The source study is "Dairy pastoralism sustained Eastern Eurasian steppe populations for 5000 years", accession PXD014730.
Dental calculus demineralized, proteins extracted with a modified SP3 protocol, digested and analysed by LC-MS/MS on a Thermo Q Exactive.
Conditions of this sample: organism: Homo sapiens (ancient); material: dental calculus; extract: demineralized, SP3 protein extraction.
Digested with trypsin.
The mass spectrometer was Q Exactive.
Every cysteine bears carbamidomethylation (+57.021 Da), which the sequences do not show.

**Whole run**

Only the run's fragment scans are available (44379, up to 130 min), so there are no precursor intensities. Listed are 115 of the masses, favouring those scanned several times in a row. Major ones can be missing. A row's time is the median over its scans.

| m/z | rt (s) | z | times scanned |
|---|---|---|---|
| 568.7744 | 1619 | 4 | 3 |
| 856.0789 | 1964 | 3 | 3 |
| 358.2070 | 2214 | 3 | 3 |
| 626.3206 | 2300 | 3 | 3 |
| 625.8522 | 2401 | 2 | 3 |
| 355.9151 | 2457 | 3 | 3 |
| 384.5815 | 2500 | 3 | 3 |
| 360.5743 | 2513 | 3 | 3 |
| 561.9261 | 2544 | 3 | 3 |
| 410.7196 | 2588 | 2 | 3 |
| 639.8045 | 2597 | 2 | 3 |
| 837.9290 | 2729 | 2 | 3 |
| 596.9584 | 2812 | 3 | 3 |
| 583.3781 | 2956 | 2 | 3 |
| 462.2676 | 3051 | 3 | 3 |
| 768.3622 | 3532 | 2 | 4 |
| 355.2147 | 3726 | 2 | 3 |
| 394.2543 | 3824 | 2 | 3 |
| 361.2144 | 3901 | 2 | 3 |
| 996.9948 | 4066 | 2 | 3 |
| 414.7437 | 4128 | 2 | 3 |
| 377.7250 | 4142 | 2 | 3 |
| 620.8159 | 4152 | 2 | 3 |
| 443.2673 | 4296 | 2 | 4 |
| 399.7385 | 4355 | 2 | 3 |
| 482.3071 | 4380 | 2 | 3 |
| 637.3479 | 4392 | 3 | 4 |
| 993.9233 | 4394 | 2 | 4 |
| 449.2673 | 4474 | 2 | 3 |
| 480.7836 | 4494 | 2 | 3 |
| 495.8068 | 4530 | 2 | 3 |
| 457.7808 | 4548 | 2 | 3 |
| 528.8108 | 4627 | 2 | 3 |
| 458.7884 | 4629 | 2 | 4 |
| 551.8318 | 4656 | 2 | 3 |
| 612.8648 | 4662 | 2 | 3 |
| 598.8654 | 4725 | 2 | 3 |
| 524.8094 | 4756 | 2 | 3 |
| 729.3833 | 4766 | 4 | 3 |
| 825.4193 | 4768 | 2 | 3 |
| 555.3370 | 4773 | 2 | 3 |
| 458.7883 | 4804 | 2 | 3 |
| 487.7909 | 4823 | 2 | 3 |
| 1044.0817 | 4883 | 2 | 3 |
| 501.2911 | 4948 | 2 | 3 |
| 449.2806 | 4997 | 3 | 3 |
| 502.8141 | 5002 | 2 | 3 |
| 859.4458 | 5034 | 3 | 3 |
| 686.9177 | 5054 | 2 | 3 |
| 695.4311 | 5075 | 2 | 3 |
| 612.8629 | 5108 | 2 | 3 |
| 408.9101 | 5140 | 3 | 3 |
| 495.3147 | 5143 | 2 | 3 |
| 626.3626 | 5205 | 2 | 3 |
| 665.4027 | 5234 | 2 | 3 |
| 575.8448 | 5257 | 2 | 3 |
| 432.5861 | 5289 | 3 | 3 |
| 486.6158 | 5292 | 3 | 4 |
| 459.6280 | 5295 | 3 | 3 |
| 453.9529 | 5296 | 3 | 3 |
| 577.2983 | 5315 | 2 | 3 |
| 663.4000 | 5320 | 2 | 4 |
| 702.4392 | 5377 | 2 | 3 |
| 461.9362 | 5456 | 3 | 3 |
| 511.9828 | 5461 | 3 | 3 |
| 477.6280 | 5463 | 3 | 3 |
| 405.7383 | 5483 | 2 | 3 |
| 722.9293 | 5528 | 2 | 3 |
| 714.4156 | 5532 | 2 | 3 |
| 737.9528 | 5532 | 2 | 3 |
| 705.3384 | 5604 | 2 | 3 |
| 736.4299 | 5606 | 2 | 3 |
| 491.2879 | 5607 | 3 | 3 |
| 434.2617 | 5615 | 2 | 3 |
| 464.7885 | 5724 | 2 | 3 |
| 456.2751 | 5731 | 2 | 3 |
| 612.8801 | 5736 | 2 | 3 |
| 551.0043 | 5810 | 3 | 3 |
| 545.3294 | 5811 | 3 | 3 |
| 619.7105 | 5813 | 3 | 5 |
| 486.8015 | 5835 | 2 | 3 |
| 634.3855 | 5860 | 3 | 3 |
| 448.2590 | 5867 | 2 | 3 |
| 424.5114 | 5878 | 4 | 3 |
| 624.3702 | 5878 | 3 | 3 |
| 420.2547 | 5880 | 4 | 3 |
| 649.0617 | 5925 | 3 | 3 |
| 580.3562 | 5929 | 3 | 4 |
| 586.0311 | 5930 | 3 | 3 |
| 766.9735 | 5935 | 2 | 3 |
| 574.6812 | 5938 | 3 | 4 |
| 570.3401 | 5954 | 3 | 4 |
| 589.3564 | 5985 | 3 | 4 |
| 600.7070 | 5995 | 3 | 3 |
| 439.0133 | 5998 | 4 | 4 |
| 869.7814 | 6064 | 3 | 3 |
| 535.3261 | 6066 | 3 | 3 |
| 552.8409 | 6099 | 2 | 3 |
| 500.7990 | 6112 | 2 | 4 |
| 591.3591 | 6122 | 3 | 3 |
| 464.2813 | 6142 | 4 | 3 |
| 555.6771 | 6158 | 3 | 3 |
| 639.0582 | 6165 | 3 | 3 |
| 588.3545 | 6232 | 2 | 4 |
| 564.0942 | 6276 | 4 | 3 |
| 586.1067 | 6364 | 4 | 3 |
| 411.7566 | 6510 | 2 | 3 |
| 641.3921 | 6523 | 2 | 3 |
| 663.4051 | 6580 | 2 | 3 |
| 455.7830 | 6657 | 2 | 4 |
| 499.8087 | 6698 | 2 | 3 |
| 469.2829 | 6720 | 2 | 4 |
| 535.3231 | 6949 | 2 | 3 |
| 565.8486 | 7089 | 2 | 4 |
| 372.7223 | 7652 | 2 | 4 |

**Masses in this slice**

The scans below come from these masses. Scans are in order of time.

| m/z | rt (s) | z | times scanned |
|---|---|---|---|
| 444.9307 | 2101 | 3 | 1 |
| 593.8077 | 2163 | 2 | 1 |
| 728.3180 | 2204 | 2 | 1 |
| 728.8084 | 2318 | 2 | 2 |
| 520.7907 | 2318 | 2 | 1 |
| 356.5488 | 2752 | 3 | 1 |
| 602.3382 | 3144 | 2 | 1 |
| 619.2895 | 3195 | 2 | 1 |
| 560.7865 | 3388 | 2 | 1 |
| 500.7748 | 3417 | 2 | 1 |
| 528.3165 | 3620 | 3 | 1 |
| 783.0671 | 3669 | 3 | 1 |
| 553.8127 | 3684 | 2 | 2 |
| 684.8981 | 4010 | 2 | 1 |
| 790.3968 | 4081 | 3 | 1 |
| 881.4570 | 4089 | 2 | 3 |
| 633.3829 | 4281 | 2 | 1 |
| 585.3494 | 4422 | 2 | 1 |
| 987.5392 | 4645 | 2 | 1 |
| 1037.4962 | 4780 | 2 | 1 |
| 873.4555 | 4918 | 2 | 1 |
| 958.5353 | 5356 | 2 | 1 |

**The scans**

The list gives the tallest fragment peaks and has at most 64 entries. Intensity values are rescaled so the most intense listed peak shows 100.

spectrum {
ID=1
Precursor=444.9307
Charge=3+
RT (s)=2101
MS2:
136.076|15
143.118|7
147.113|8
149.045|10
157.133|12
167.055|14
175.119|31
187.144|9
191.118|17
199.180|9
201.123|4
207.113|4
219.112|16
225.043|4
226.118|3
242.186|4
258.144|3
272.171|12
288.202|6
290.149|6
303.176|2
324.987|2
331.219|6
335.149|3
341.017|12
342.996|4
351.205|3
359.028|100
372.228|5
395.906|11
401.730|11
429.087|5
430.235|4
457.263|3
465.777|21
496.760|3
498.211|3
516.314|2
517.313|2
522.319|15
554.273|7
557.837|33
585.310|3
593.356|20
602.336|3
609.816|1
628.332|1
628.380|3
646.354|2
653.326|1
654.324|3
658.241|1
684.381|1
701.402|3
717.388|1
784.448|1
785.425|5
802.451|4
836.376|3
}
Interpreted peaks:
175.119 y1 +R
331.219 y2 +R
602.336 y5 +AAE
701.402 y6 +V
351.205 y6^2+
802.451 y7 +T
401.730 y7^2+
465.777 y8^2+ +K
522.319 y9^2+ +L
557.837 y10^2+ +A
372.228 y10^3+
593.356 y11^2+ +A
395.906 y11^3+
219.112 b2 +FA
290.149 b3 +A
585.310 y5-NH3
684.381 y6-NH3
784.448 y7-H2O
785.425 y7-NH3
457.263 y8-NH3^2+
191.118 a2
201.123 int(TV)
242.186 int(LK)
Candidate sequences:
1. FAALKTVAAERR (confidence 0.99)

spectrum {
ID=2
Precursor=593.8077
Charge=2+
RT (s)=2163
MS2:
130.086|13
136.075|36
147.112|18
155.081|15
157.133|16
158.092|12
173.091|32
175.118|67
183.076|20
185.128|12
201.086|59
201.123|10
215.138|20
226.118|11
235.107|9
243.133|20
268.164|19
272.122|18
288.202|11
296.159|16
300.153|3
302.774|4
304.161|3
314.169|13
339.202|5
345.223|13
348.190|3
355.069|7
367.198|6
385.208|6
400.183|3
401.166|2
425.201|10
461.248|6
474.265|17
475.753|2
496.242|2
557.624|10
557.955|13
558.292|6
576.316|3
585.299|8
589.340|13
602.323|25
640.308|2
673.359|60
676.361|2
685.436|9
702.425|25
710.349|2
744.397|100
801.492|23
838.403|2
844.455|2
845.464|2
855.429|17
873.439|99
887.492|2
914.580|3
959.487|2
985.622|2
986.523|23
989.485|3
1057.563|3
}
Interpreted peaks:
175.118 y1 +R
345.223 y3 +AV
474.265 y4 +E
602.323 y5 +Q
673.359 y6 +A
744.397 y7 +A
873.439 y8 +E
986.523 y9 +I
1057.563 y10 +A
201.086 b2 +EA
314.169 b3 +I
158.092 y1-NH3
855.429 y8-H2O
183.076 b2-H2O
296.159 b3-H2O
425.201 b4-H2O
496.242 b5-H2O
173.091 a2
157.133 int(AI-CO)
185.128 int(AI)
215.138 int(IE-CO)
243.133 int(IE)
272.122 int(EAA)
300.153 int(EAV)
385.208 int(AIEA)
400.183 int(EAAQ)
Candidate sequences:
1. EAIEAAQEAVR (confidence 0.99)

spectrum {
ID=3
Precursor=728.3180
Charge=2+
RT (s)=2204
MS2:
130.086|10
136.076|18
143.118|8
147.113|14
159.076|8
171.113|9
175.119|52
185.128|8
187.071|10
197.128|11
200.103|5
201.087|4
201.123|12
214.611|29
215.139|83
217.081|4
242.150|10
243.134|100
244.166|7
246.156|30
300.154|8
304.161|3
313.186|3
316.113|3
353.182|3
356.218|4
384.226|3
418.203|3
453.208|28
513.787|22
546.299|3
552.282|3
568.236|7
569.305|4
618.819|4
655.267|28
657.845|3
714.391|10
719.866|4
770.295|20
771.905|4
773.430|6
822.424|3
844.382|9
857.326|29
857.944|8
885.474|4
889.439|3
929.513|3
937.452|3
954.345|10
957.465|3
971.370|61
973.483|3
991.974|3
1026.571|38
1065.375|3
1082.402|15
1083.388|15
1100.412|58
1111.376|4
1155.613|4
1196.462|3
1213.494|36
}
Interpreted peaks:
175.119 y1 +R
453.208 y3 +YD
568.236 y4 +D
655.267 y5 +S
770.295 y6 +D
857.326 y7 +S
971.370 y8 +N
1100.412 y9 +E
1213.494 y10 +I
243.134 b2 +LE
356.218 b3 +I
954.345 y8-NH3
1082.402 y9-H2O
1083.388 y9-NH3
1196.462 y10-NH3
215.139 a2
136.076 immonium Y
Candidate sequences:
1. LEIENSDSDYDR (confidence 0.99)

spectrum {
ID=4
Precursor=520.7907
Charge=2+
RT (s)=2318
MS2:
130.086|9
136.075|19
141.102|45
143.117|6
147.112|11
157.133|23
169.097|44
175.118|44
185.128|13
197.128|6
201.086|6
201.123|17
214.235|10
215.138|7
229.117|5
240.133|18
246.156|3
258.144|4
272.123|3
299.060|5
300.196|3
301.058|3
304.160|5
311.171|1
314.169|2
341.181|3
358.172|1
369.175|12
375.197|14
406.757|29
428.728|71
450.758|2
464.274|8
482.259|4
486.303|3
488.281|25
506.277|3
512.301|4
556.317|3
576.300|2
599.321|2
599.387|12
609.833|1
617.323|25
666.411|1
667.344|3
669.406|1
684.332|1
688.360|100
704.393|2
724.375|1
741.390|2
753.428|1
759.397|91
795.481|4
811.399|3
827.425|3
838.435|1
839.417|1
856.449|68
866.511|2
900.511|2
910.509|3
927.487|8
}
Interpreted peaks:
175.118 y1 +R
304.160 y2 +E
375.197 y3 +A
488.281 y4 +I
617.323 y5 +E
688.360 y6 +A
759.397 y7 +A
856.449 y8 +P
428.728 y8^2+
927.487 y9 +A
185.128 b2 +IA
358.172 y3-NH3
741.390 y7-H2O
838.435 y8-H2O
839.417 y8-NH3
157.133 a2
141.102 int(AP-CO)
169.097 int(AP)
201.086 int(AE)
240.133 int(APA)
272.123 int(AAE)
311.171 int(APAA)
314.169 int(AEI)
369.175 int(PAAE)
482.259 int(PAAEI)
Candidate sequences:
1. IAPAAEIAER (confidence 0.99)

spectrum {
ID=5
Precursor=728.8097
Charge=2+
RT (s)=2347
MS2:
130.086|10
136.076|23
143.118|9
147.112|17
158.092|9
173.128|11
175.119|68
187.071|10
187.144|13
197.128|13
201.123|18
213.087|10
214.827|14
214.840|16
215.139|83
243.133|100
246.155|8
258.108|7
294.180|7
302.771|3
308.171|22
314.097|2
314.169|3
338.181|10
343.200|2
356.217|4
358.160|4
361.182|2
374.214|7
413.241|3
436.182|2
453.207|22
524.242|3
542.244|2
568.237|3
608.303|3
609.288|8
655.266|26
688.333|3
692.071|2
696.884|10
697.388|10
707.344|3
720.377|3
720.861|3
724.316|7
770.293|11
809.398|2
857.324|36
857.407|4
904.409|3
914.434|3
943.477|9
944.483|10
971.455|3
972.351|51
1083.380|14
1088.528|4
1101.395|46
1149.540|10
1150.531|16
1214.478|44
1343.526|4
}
Compared with scan 3, this peptide measures about 0.98 Da heavier. The peaks in common include that scan's b2, b3, y1, y3, y4, y5, y6 and y7. Moved by the same mass: that scan's y8 to 972.351, y9 to 1101.395, y10 to 1214.478.
Interpreted peaks:
175.119 y1 +R
453.207 y3 +YD
568.237 y4 +D
655.266 y5 +S
770.293 y6 +D
857.324 y7 +S
972.351 y8 +N[Deamidated]
1101.395 y9 +E
1214.478 y10 +I
1343.526 y11 +E
243.133 b2 +LE
356.217 b3 +I
158.092 y1-NH3
436.182 y3-NH3
1083.380 y9-H2O
215.139 a2
358.160 int(IEN[Deamidated])
136.076 immonium Y
Candidate sequences:
1. LEIEN[Deamidated]SDSDYDR (confidence 0.99)

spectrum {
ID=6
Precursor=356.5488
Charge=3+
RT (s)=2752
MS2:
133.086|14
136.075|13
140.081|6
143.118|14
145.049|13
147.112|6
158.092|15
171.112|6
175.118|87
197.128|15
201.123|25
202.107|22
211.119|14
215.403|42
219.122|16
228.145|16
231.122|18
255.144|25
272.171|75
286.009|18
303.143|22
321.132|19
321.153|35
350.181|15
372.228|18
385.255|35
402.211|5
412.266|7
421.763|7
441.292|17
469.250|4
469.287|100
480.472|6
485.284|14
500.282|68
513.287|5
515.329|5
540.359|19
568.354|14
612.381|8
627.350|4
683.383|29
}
Interpreted peaks:
175.118 y1 +R
272.171 y2 +P
385.255 y3 +L
500.282 y4 +D
228.145 b2 +AR
412.266 b4 +LA
469.287 b5 +G
568.354 b6 +V
683.383 b7 +D
158.092 y1-NH3
255.144 y2-NH3
211.119 b2-NH3
441.292 a5
540.359 a6
Candidate sequences:
1. ARLAGVDLPR (confidence 0.50)
2. ARIAGVDLPR (confidence 0.50)

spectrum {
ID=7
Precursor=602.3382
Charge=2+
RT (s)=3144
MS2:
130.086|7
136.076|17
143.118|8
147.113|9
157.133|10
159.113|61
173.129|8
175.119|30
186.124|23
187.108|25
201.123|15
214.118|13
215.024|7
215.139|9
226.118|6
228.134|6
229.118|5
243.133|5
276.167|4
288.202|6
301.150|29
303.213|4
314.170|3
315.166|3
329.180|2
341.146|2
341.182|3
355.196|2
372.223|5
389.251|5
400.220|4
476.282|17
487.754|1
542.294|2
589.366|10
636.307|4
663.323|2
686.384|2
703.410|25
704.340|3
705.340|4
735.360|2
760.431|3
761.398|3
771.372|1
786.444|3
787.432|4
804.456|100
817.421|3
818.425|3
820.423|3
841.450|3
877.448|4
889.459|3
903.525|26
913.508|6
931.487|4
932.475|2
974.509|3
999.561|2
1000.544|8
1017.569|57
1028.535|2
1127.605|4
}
Interpreted peaks:
175.119 y1 +R
276.167 y2 +T
389.251 y3 +L
476.282 y4 +S
589.366 y5 +L
703.410 y6 +N
804.456 y7 +T
903.525 y8 +V
1017.569 y9 +N
187.108 b2 +SV
301.150 b3 +N
400.220 b4 +V
372.223 y3-NH3
686.384 y6-NH3
786.444 y7-H2O
787.432 y7-NH3
999.561 y9-H2O
1000.544 y9-NH3
159.113 a2
173.129 int(VT-CO)
186.124 int(VN-CO)
201.123 int(VT)
214.118 int(VN)
215.139 int(LT)
228.134 int(NL)
315.166 int(NVT)
329.180 int(TNL)
Candidate sequences:
1. SVNVTNLSLTR (confidence 0.99)

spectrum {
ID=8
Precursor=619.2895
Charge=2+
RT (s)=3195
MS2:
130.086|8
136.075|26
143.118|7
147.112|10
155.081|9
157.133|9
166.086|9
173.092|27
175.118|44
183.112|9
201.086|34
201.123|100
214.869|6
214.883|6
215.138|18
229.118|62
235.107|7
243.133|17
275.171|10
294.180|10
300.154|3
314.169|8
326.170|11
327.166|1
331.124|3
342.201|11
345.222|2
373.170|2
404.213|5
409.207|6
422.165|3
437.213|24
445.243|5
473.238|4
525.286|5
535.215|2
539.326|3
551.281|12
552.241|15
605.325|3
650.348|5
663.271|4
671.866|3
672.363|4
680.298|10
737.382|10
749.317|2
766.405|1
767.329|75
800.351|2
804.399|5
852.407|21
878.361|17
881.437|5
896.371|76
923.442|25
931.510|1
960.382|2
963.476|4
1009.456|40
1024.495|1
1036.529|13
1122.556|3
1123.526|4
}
Interpreted peaks:
175.118 y1 +R
437.213 y3 +FD
552.241 y4 +D
680.298 y5 +Q
767.329 y6 +S
896.371 y7 +E
1009.456 y8 +L
229.118 b2 +DL
342.201 b3 +L
535.215 y4-NH3
663.271 y5-NH3
749.317 y6-H2O
878.361 y7-H2O
201.123 a2
215.138 int(LE-CO)
243.133 int(LE)
331.124 int(SQD)
Candidate sequences:
1. DLLESQDFDR (confidence 0.99)

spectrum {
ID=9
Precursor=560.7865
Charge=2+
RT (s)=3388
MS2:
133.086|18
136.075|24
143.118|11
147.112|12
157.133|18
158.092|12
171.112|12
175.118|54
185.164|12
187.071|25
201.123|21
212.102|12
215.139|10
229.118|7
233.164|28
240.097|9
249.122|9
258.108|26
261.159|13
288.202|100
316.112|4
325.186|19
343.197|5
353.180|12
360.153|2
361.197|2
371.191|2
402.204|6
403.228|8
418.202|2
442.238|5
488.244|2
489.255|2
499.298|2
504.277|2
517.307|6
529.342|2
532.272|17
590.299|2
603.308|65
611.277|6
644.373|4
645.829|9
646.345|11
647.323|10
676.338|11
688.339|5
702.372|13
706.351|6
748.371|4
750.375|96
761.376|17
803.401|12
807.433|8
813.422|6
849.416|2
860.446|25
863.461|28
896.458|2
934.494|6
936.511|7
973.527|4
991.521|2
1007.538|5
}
Interpreted peaks:
175.118 y1 +R
288.202 y2 +I
403.228 y3 +N[Deamidated]
532.272 y4 +E
603.308 y5 +A
750.375 y6 +F
863.461 y7 +L
934.494 y8 +A
991.521 y9 +G
187.071 b2 +EG
258.108 b3 +A
371.191 b4 +L
158.092 y1-NH3
240.097 b3-H2O
353.180 b4-H2O
343.197 a4
201.123 int(N[Deamidated]I-CO)
229.118 int(N[Deamidated]I)
233.164 int(LF-CO)
261.159 int(LF)
316.112 int(AEN[Deamidated])
Candidate sequences:
1. EGALFAEN[Deamidated]IR (confidence 0.99)

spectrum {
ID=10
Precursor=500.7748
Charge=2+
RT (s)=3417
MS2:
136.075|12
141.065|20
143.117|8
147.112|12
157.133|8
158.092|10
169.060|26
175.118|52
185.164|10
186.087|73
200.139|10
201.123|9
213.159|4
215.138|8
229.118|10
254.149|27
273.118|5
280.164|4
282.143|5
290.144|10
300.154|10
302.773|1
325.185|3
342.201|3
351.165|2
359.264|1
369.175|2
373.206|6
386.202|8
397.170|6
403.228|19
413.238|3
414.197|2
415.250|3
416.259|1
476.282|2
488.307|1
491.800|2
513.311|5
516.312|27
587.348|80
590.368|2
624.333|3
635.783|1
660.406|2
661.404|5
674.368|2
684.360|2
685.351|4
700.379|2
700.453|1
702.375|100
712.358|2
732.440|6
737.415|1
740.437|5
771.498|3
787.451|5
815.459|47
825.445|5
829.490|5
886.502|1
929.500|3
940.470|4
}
Interpreted peaks:
175.118 y1 +R
290.144 y2 +D
403.228 y3 +L
516.312 y4 +L
587.348 y5 +A
702.375 y6 +N[Deamidated]
815.459 y7 +I
929.500 y8 +N
186.087 b2 +AN
414.197 b4 +IN[Deamidated]
273.118 y2-NH3
386.202 y3-NH3
684.360 y6-H2O
685.351 y6-NH3
169.060 b2-NH3
282.143 b3-NH3
397.170 b4-NH3
158.092 a2
201.123 int(IN[Deamidated]-CO)
229.118 int(IN[Deamidated])
300.154 int(IN[Deamidated]A)
342.201 int(LLD)
413.238 int(IN[Deamidated]AL)
Candidate sequences:
1. ANIN[Deamidated]ALLDR (confidence 0.99)

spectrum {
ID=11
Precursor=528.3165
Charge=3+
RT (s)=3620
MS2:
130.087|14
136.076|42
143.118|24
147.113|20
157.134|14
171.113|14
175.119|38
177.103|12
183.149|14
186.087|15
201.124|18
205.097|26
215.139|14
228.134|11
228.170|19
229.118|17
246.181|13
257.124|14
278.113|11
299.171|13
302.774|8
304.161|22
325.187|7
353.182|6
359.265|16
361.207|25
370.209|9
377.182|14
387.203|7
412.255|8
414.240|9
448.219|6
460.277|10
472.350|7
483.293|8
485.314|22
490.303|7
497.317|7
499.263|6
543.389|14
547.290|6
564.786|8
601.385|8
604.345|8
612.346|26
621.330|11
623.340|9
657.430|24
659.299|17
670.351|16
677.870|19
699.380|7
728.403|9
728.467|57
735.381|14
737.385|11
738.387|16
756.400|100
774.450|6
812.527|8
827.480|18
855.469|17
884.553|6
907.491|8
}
Interpreted peaks:
147.113 y1 +K
246.181 y2 +V
359.265 y3 +L
472.350 y4 +L
543.389 y5 +A
657.430 y6 +N
728.467 y7 +A
884.553 y9 +GV
171.113 b2 +LG
497.317 b5 +RGI
612.346 b6 +D
699.380 b7 +S
756.400 b8 +G
855.469 b9 +V
130.087 y1-NH3
228.170 y2-H2O
738.387 b8-H2O
547.290 b12-H2O^2+
143.118 a2
728.403 a8
827.480 a9
228.134 int(GVA)
257.124 int(ANA)
299.171 int(NAL)
370.209 int(ANAL)
412.255 int(NALL)
Candidate sequences:
1. LGRGIDSGVANALLVK (confidence 0.99)

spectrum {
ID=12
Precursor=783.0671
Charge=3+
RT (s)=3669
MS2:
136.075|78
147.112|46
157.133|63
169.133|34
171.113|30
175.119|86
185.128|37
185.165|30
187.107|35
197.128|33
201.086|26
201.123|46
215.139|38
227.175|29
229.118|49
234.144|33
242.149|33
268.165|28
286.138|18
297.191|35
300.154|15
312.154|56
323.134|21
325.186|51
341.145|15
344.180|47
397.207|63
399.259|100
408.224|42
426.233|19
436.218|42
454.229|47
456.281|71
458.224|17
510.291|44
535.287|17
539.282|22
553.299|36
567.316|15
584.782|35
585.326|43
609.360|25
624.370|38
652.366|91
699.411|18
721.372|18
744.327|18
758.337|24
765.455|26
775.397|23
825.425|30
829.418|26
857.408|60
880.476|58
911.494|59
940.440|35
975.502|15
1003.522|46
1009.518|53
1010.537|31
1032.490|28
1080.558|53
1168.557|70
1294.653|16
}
Interpreted peaks:
147.112 y1 +K
234.144 y2 +S
397.207 y3 +Y
510.291 y4 +I
609.360 y5 +V
880.476 y8 +GDV
1009.518 y9 +E
1080.558 y10 +A
1294.653 y12 +DV
229.118 b2 +ID
758.337 b7
857.408 b8 +V
1168.557 b11 +PVD
584.782 b11^2+
201.123 a2
829.418 a8
286.138 int(DVA)
300.154 int(VAE)
312.154 int(PVD)
136.075 immonium Y
Candidate sequences:
1. IDDSGNRVPVDVAEGDVVIYSK (confidence 0.99)

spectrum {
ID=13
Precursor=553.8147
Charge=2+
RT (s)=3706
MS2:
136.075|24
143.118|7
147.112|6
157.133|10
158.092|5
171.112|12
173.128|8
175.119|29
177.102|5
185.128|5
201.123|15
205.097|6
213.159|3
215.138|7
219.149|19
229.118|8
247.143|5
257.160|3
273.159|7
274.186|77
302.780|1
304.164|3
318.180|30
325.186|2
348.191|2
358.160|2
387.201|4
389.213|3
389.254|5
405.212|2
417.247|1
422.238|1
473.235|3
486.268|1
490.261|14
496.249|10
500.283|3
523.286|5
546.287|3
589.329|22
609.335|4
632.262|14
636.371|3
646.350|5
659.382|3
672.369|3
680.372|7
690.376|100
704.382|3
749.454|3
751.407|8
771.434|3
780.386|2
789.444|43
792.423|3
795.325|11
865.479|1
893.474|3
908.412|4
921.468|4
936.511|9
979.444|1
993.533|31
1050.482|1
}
Interpreted peaks:
175.119 y1 +R
274.186 y2 +V
389.213 y3 +D
490.261 y4 +T
589.329 y5 +V
690.376 y6 +T
789.444 y7 +V
936.511 y8 +F
993.533 y9 +G
171.112 b2 +LG
318.180 b3 +F
417.247 b4 +V
158.092 y1-NH3
257.160 y2-NH3
473.235 y4-NH3
672.369 y6-H2O
771.434 y7-H2O
500.283 b5-H2O
143.118 a2
389.254 a4
173.128 int(VT-CO)
177.102 int(GF-CO)
201.123 int(VT)
205.097 int(GF)
219.149 int(FV-CO)
247.143 int(FV)
304.164 int(GFV)
348.191 int(FVT)
405.212 int(GFVT)
Candidate sequences:
1. LGFVTVTDVR (confidence 0.99)

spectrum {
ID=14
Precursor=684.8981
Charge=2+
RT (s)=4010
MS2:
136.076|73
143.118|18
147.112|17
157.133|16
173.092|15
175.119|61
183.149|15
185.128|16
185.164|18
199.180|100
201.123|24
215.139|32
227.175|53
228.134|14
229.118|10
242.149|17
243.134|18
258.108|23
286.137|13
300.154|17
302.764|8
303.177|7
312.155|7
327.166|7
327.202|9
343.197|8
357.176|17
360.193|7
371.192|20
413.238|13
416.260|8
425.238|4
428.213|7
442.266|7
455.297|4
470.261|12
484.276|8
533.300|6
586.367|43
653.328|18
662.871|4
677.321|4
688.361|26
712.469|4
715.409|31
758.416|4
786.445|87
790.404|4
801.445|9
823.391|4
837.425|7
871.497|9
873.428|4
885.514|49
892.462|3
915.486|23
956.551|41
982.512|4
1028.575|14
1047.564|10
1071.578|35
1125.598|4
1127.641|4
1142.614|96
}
Interpreted peaks:
175.119 y1 +R
303.177 y2 +Q
416.260 y3 +I
586.367 y5 +GL
715.409 y6 +E
786.445 y7 +A
885.514 y8 +V
956.551 y9 +A
1071.578 y10 +D
1142.614 y11 +A
227.175 b2 +II
413.238 b4 +AD
484.276 b5 +A
470.261 y9-NH3^2+
1125.598 y11-NH3
199.180 a2
157.133 int(IA-CO)
185.128 int(IA)
242.149 int(IQ)
258.108 int(ADA)
286.137 int(DAV)
300.154 int(IAD)
357.176 int(ADAV)
371.192 int(IADA)
Candidate sequences:
1. IIADAVAEGLIQR (confidence 0.99)

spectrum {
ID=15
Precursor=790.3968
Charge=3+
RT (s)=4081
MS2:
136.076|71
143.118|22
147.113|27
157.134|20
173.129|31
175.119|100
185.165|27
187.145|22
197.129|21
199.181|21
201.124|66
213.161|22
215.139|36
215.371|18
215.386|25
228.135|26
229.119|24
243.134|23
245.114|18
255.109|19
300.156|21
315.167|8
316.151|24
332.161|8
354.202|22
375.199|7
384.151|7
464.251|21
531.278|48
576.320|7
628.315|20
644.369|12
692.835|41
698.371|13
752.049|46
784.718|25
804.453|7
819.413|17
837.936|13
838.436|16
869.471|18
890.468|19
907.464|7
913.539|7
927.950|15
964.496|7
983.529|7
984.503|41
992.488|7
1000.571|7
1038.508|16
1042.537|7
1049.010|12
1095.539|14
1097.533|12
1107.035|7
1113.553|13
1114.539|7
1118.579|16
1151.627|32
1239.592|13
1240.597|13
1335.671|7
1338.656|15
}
Interpreted peaks:
175.119 y1 +R
354.202 y6^2+
964.496 y8 +QE
628.315 y11^2+ +GSF
692.835 y12^2+ +E
927.950 y16^2+
992.488 y17^2+ +E
1049.010 y18^2+ +I
869.471 b7
984.503 b8 +D
1113.553 b9 +E
1097.533 b19^2+
819.413 y7-NH3
255.109 b2-NH3
1095.539 b9-H2O
1239.592 b11-H2O
1240.597 b11-H2O isotope
Candidate sequences:
1. DRIEELIDEGSFQETGAFRR selected as M+1 (confidence 0.90)

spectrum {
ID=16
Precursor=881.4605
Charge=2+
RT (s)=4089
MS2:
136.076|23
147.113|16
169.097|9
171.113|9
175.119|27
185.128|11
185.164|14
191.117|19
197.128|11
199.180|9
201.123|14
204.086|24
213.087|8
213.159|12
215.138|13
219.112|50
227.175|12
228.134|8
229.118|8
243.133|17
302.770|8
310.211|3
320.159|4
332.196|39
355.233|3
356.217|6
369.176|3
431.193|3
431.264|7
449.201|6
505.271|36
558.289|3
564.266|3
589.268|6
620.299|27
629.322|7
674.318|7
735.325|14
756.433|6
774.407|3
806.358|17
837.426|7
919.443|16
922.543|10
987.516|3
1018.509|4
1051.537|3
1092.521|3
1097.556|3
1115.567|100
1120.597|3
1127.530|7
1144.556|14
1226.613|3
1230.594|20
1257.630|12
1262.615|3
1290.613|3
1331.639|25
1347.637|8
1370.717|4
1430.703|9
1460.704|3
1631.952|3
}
Interpreted peaks:
175.119 y1 +R
505.271 y5
620.299 y6 +N[Deamidated]
735.325 y7 +D
806.358 y8 +A
919.443 y9 +L
1018.509 y10 +V
1115.567 y11 +P
558.289 y11^2+
1230.594 y12 +D
1331.639 y13 +T
1430.703 y14 +V
219.112 b2 +AF
332.196 b3 +I
431.264 b4 +V
1257.630 b12
1097.556 y11-H2O
837.426 y16-NH3^2+
629.322 b6-H2O
191.117 a2
185.128 int(LA)
185.164 int(IV-CO)
197.128 int(PV)
201.123 int(VT)
213.087 int(DP)
213.159 int(IV)
310.211 int(PVL)
Candidate sequences:
1. AFIVTDPVLADN[Deamidated]GTATR (confidence 0.98)

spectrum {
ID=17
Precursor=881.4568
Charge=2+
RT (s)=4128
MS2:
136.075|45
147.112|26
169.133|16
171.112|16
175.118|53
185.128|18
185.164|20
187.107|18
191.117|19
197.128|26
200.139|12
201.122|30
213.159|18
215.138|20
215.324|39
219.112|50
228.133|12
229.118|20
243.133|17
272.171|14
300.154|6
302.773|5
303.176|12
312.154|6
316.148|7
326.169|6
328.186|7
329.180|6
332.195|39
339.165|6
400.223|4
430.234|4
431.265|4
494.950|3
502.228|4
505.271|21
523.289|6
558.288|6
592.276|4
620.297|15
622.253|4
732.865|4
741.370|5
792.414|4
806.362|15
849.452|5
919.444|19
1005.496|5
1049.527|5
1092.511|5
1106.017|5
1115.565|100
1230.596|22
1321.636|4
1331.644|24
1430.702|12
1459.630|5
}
Same precursor as scan 16. The peaks in common include scan 16's y6, y8, y9, y11, y11^2+, y12, y13 and y14.
Interpreted peaks:
175.118 y1 +R
505.271 y5
620.297 y6 +N[Deamidated]
806.362 y8 +AD
919.444 y9 +L
1115.565 y11 +PV
558.288 y11^2+
1230.596 y12 +D
1331.644 y13 +T
1430.702 y14 +V
219.112 b2 +AF
332.195 b3 +I
431.265 b4 +V
430.234 y4-H2O
191.117 a2
169.133 int(PV-CO)
185.128 int(LA)
185.164 int(IV-CO)
197.128 int(PV)
201.122 int(VT)
213.159 int(IV)
300.154 int(LAD)
312.154 int(DPV)
316.148 int(VTD)
Candidate sequences:
1. AFIVTDPVLADN[Deamidated]GTATR (confidence 0.99)

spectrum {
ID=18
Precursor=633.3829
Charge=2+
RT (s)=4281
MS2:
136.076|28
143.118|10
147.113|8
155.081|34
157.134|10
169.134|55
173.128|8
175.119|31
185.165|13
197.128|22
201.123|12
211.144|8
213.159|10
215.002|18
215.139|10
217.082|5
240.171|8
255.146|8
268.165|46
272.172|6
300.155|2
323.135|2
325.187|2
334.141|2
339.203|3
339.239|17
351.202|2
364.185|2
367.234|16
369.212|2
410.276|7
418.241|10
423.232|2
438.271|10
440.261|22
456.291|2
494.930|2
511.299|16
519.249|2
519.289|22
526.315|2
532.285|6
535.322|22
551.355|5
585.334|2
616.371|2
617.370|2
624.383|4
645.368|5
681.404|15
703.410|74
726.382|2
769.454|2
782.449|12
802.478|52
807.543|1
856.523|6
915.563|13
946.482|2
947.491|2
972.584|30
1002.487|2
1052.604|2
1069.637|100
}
Interpreted peaks:
175.119 y1 +R
418.241 y4 +GSV
519.289 y5 +T
703.410 y7 +AL
802.478 y8 +V
915.563 y9 +L
972.584 y10 +G
1069.637 y11 +P
535.322 y11^2+
197.128 b2 +PV
351.202 b4 +PG
1052.604 y11-NH3
526.315 y11-H2O^2+
169.134 a2
624.383 p-H2O^2+
155.081 int(PG)
185.165 int(LV-CO)
213.159 int(LV)
215.139 int(LT)
268.165 int(PGL)
367.234 int(VPGL)
438.271 int(PGLVA)
551.355 int(PGLVAL)
Candidate sequences:
1. PVPGLVALTGSVR (confidence 0.99)

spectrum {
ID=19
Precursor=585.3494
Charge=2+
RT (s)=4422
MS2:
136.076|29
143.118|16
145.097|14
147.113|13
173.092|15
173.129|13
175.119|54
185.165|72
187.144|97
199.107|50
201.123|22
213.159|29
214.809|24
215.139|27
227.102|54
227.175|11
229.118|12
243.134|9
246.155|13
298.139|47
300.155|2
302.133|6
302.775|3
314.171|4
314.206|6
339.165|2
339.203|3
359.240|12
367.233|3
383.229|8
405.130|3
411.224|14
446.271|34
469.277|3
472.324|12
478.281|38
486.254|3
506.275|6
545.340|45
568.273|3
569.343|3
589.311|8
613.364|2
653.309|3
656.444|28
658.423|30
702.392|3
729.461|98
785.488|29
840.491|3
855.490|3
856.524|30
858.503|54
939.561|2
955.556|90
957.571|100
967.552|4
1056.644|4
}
Interpreted peaks:
175.119 y1 +R
246.155 y2 +A
359.240 y3 +L
446.271 y4 +S
545.340 y5 +V
658.423 y6 +L
729.461 y7 +A
858.503 y8 +E
955.556 y9 +P
478.281 y9^2+
215.139 b2 +TL
840.491 y8-H2O
469.277 y9-H2O^2+
187.144 a2
173.129 int(SL-CO)
185.165 int(LV-CO)
199.107 int(PE-CO)
201.123 int(SL)
213.159 int(LV)
227.102 int(PE)
298.139 int(PEA)
314.171 int(EAL)
411.224 int(LPEA)
Candidate sequences:
1. TLPEALVSLAR (confidence 0.99)

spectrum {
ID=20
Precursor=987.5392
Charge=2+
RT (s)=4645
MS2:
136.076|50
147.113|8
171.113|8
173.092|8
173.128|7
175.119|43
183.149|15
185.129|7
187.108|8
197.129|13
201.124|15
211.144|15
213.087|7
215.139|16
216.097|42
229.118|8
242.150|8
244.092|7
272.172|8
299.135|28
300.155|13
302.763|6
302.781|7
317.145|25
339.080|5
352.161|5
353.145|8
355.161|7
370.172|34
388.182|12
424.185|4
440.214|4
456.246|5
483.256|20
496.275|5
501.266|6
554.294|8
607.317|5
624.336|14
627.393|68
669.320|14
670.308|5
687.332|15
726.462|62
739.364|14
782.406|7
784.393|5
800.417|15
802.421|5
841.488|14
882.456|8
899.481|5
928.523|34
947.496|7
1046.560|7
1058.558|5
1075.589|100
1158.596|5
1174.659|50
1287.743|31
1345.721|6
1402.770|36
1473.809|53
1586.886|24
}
Interpreted peaks:
147.113 y1 +K
627.393 y6
726.462 y7 +V
841.488 y8 +D
928.523 y9 +S
1075.589 y10 +F
1174.659 y11 +V
1287.743 y12 +L
1402.770 y13 +D
1473.809 y14 +A
1586.886 y15 +L
216.097 b2 +TN
317.145 b3 +T
388.182 b4 +A
501.266 b5 +L
687.332 b7 +AD
800.417 b8 +L
899.481 b9 +V
1046.560 b10 +F
201.124 y2-NH3
456.246 y9-NH3^2+
1058.558 y10-NH3
299.135 b3-H2O
370.172 b4-H2O
483.256 b5-H2O
554.294 b6-H2O
669.320 b7-H2O
670.308 b7-NH3
782.406 b8-H2O
882.456 b9-NH3
171.113 int(VA)
173.092 int(TA)
185.129 int(AL)
197.129 int(VP)
229.118 int(DL)
300.155 int(LAD)
Candidate sequences:
1. TNTALADLVFSDVPGRVAK (confidence 0.99)

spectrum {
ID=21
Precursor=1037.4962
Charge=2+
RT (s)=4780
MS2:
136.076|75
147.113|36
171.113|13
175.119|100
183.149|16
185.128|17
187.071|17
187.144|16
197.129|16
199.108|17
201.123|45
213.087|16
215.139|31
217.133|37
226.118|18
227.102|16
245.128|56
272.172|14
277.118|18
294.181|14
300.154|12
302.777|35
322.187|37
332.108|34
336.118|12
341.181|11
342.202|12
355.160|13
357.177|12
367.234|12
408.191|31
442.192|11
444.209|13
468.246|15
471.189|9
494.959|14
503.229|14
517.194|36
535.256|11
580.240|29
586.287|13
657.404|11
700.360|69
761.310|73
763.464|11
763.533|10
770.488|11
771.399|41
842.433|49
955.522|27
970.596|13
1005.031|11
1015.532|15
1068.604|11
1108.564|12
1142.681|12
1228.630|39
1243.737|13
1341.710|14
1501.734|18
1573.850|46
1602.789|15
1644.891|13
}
Interpreted peaks:
175.119 y1 +R
700.360 y6
771.399 y7 +A
842.433 y8 +A
955.522 y9 +L
1068.604 y10 +L
1228.630 y11 +C
1341.710 y12 +I
1501.734 y13 +C
1602.789 y14 +T
586.287 y5-NH3
300.154 int(EGI)
355.160 int(APEG)
Candidate sequences:
1. GADDITCICLLAAPEGIER (confidence 0.99)

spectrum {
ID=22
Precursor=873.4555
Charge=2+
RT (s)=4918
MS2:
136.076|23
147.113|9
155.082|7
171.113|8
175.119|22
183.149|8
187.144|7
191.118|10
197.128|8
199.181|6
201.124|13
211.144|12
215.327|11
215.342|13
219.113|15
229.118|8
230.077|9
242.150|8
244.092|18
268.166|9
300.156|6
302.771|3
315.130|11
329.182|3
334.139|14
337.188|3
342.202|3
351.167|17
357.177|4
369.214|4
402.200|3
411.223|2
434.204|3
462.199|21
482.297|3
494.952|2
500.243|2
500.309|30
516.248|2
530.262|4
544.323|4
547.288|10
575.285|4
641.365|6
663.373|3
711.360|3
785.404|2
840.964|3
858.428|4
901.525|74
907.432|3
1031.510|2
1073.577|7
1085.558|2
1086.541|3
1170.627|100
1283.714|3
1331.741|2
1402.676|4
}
Interpreted peaks:
175.119 y1 +R
544.323 y5
901.525 y8 +PFI
1073.577 y10 +GD
1170.627 y11 +P
1283.714 y12 +I
219.113 b2 +FA
334.139 b3 +D
462.199 b4 +Q
575.285 b5 +I
191.118 a2
434.204 a4
547.288 a5
155.082 int(PG)
183.149 int(IP-CO)
211.144 int(IP)
242.150 int(QI)
244.092 int(DQ)
268.166 int(IPG)
315.130 int(ADQ)
357.177 int(DQI)
Candidate sequences:
1. FADQIPGDPFIALQGR selected as M+1 (confidence 0.99)

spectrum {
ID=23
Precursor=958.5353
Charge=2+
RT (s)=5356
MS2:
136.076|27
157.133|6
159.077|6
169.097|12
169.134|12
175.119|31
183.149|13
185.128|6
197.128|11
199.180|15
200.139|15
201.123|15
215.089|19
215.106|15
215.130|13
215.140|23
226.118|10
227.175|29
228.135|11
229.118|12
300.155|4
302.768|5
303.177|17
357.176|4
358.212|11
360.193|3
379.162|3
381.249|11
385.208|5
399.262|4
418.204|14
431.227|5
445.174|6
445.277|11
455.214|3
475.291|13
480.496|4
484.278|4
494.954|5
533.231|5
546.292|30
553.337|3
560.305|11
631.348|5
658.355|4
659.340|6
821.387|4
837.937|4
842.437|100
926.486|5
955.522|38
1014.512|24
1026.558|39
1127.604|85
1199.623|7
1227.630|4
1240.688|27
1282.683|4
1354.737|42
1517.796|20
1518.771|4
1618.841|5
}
Interpreted peaks:
175.119 y1 +R
303.177 y3 +AG
418.204 y4 +D
533.231 y5 +D
842.437 y8 +PVL
955.522 y9 +L
1026.558 y10 +A
1127.604 y11 +T
1240.688 y12 +L
1354.737 y13 +N
1517.796 y14 +Y
1618.841 y15 +T
227.175 b2 +LL
399.262 b4 +AT
381.249 b4-H2O
658.355 b6-H2O
659.340 b6-NH3
199.180 a2
157.133 int(LA-CO)
169.134 int(PV-CO)
185.128 int(LA)
197.128 int(PV)
200.139 int(NL-CO)
201.123 int(LD-CO)
215.140 int(LT)
228.135 int(NL)
229.118 int(LD)
379.162 int(TYN)
136.076 immonium Y
Candidate sequences:
1. LLATYNLTALPVLDDAGR (confidence 0.90)

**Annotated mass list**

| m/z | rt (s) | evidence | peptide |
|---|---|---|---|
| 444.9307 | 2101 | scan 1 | FAALKTVAAERR |
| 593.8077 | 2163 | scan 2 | EAIEAAQEAVR |
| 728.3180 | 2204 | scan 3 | LEIENSDSDYDR |
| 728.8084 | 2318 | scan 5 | LEIEN[Deamidated]SDSDYDR |
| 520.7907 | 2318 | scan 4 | IAPAAEIAER |
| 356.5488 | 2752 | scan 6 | ARLAGVDLPR (I or L uncertain) |
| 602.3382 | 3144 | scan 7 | SVNVTNLSLTR |
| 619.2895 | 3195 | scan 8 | DLLESQDFDR |
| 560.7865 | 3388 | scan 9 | EGALFAEN[Deamidated]IR |
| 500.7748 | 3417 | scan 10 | ANIN[Deamidated]ALLDR |
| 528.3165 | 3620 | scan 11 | LGRGIDSGVANALLVK |
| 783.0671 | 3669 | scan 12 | IDDSGNRVPVDVAEGDVVIYSK |
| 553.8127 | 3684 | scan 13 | LGFVTVTDVR |
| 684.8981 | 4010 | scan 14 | IIADAVAEGLIQR |
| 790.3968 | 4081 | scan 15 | DRIEELIDEGSFQETGAFRR selected as M+1 |
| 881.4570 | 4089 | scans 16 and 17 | AFIVTDPVLADN[Deamidated]GTATR |
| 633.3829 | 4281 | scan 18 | PVPGLVALTGSVR |
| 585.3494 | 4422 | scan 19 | TLPEALVSLAR |
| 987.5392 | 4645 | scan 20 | TNTALADLVFSDVPGRVAK |
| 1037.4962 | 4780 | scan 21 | GADDITCICLLAAPEGIER |
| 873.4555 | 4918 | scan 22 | FADQIPGDPFIALQGR selected as M+1 |
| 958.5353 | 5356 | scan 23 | LLATYNLTALPVLDDAGR |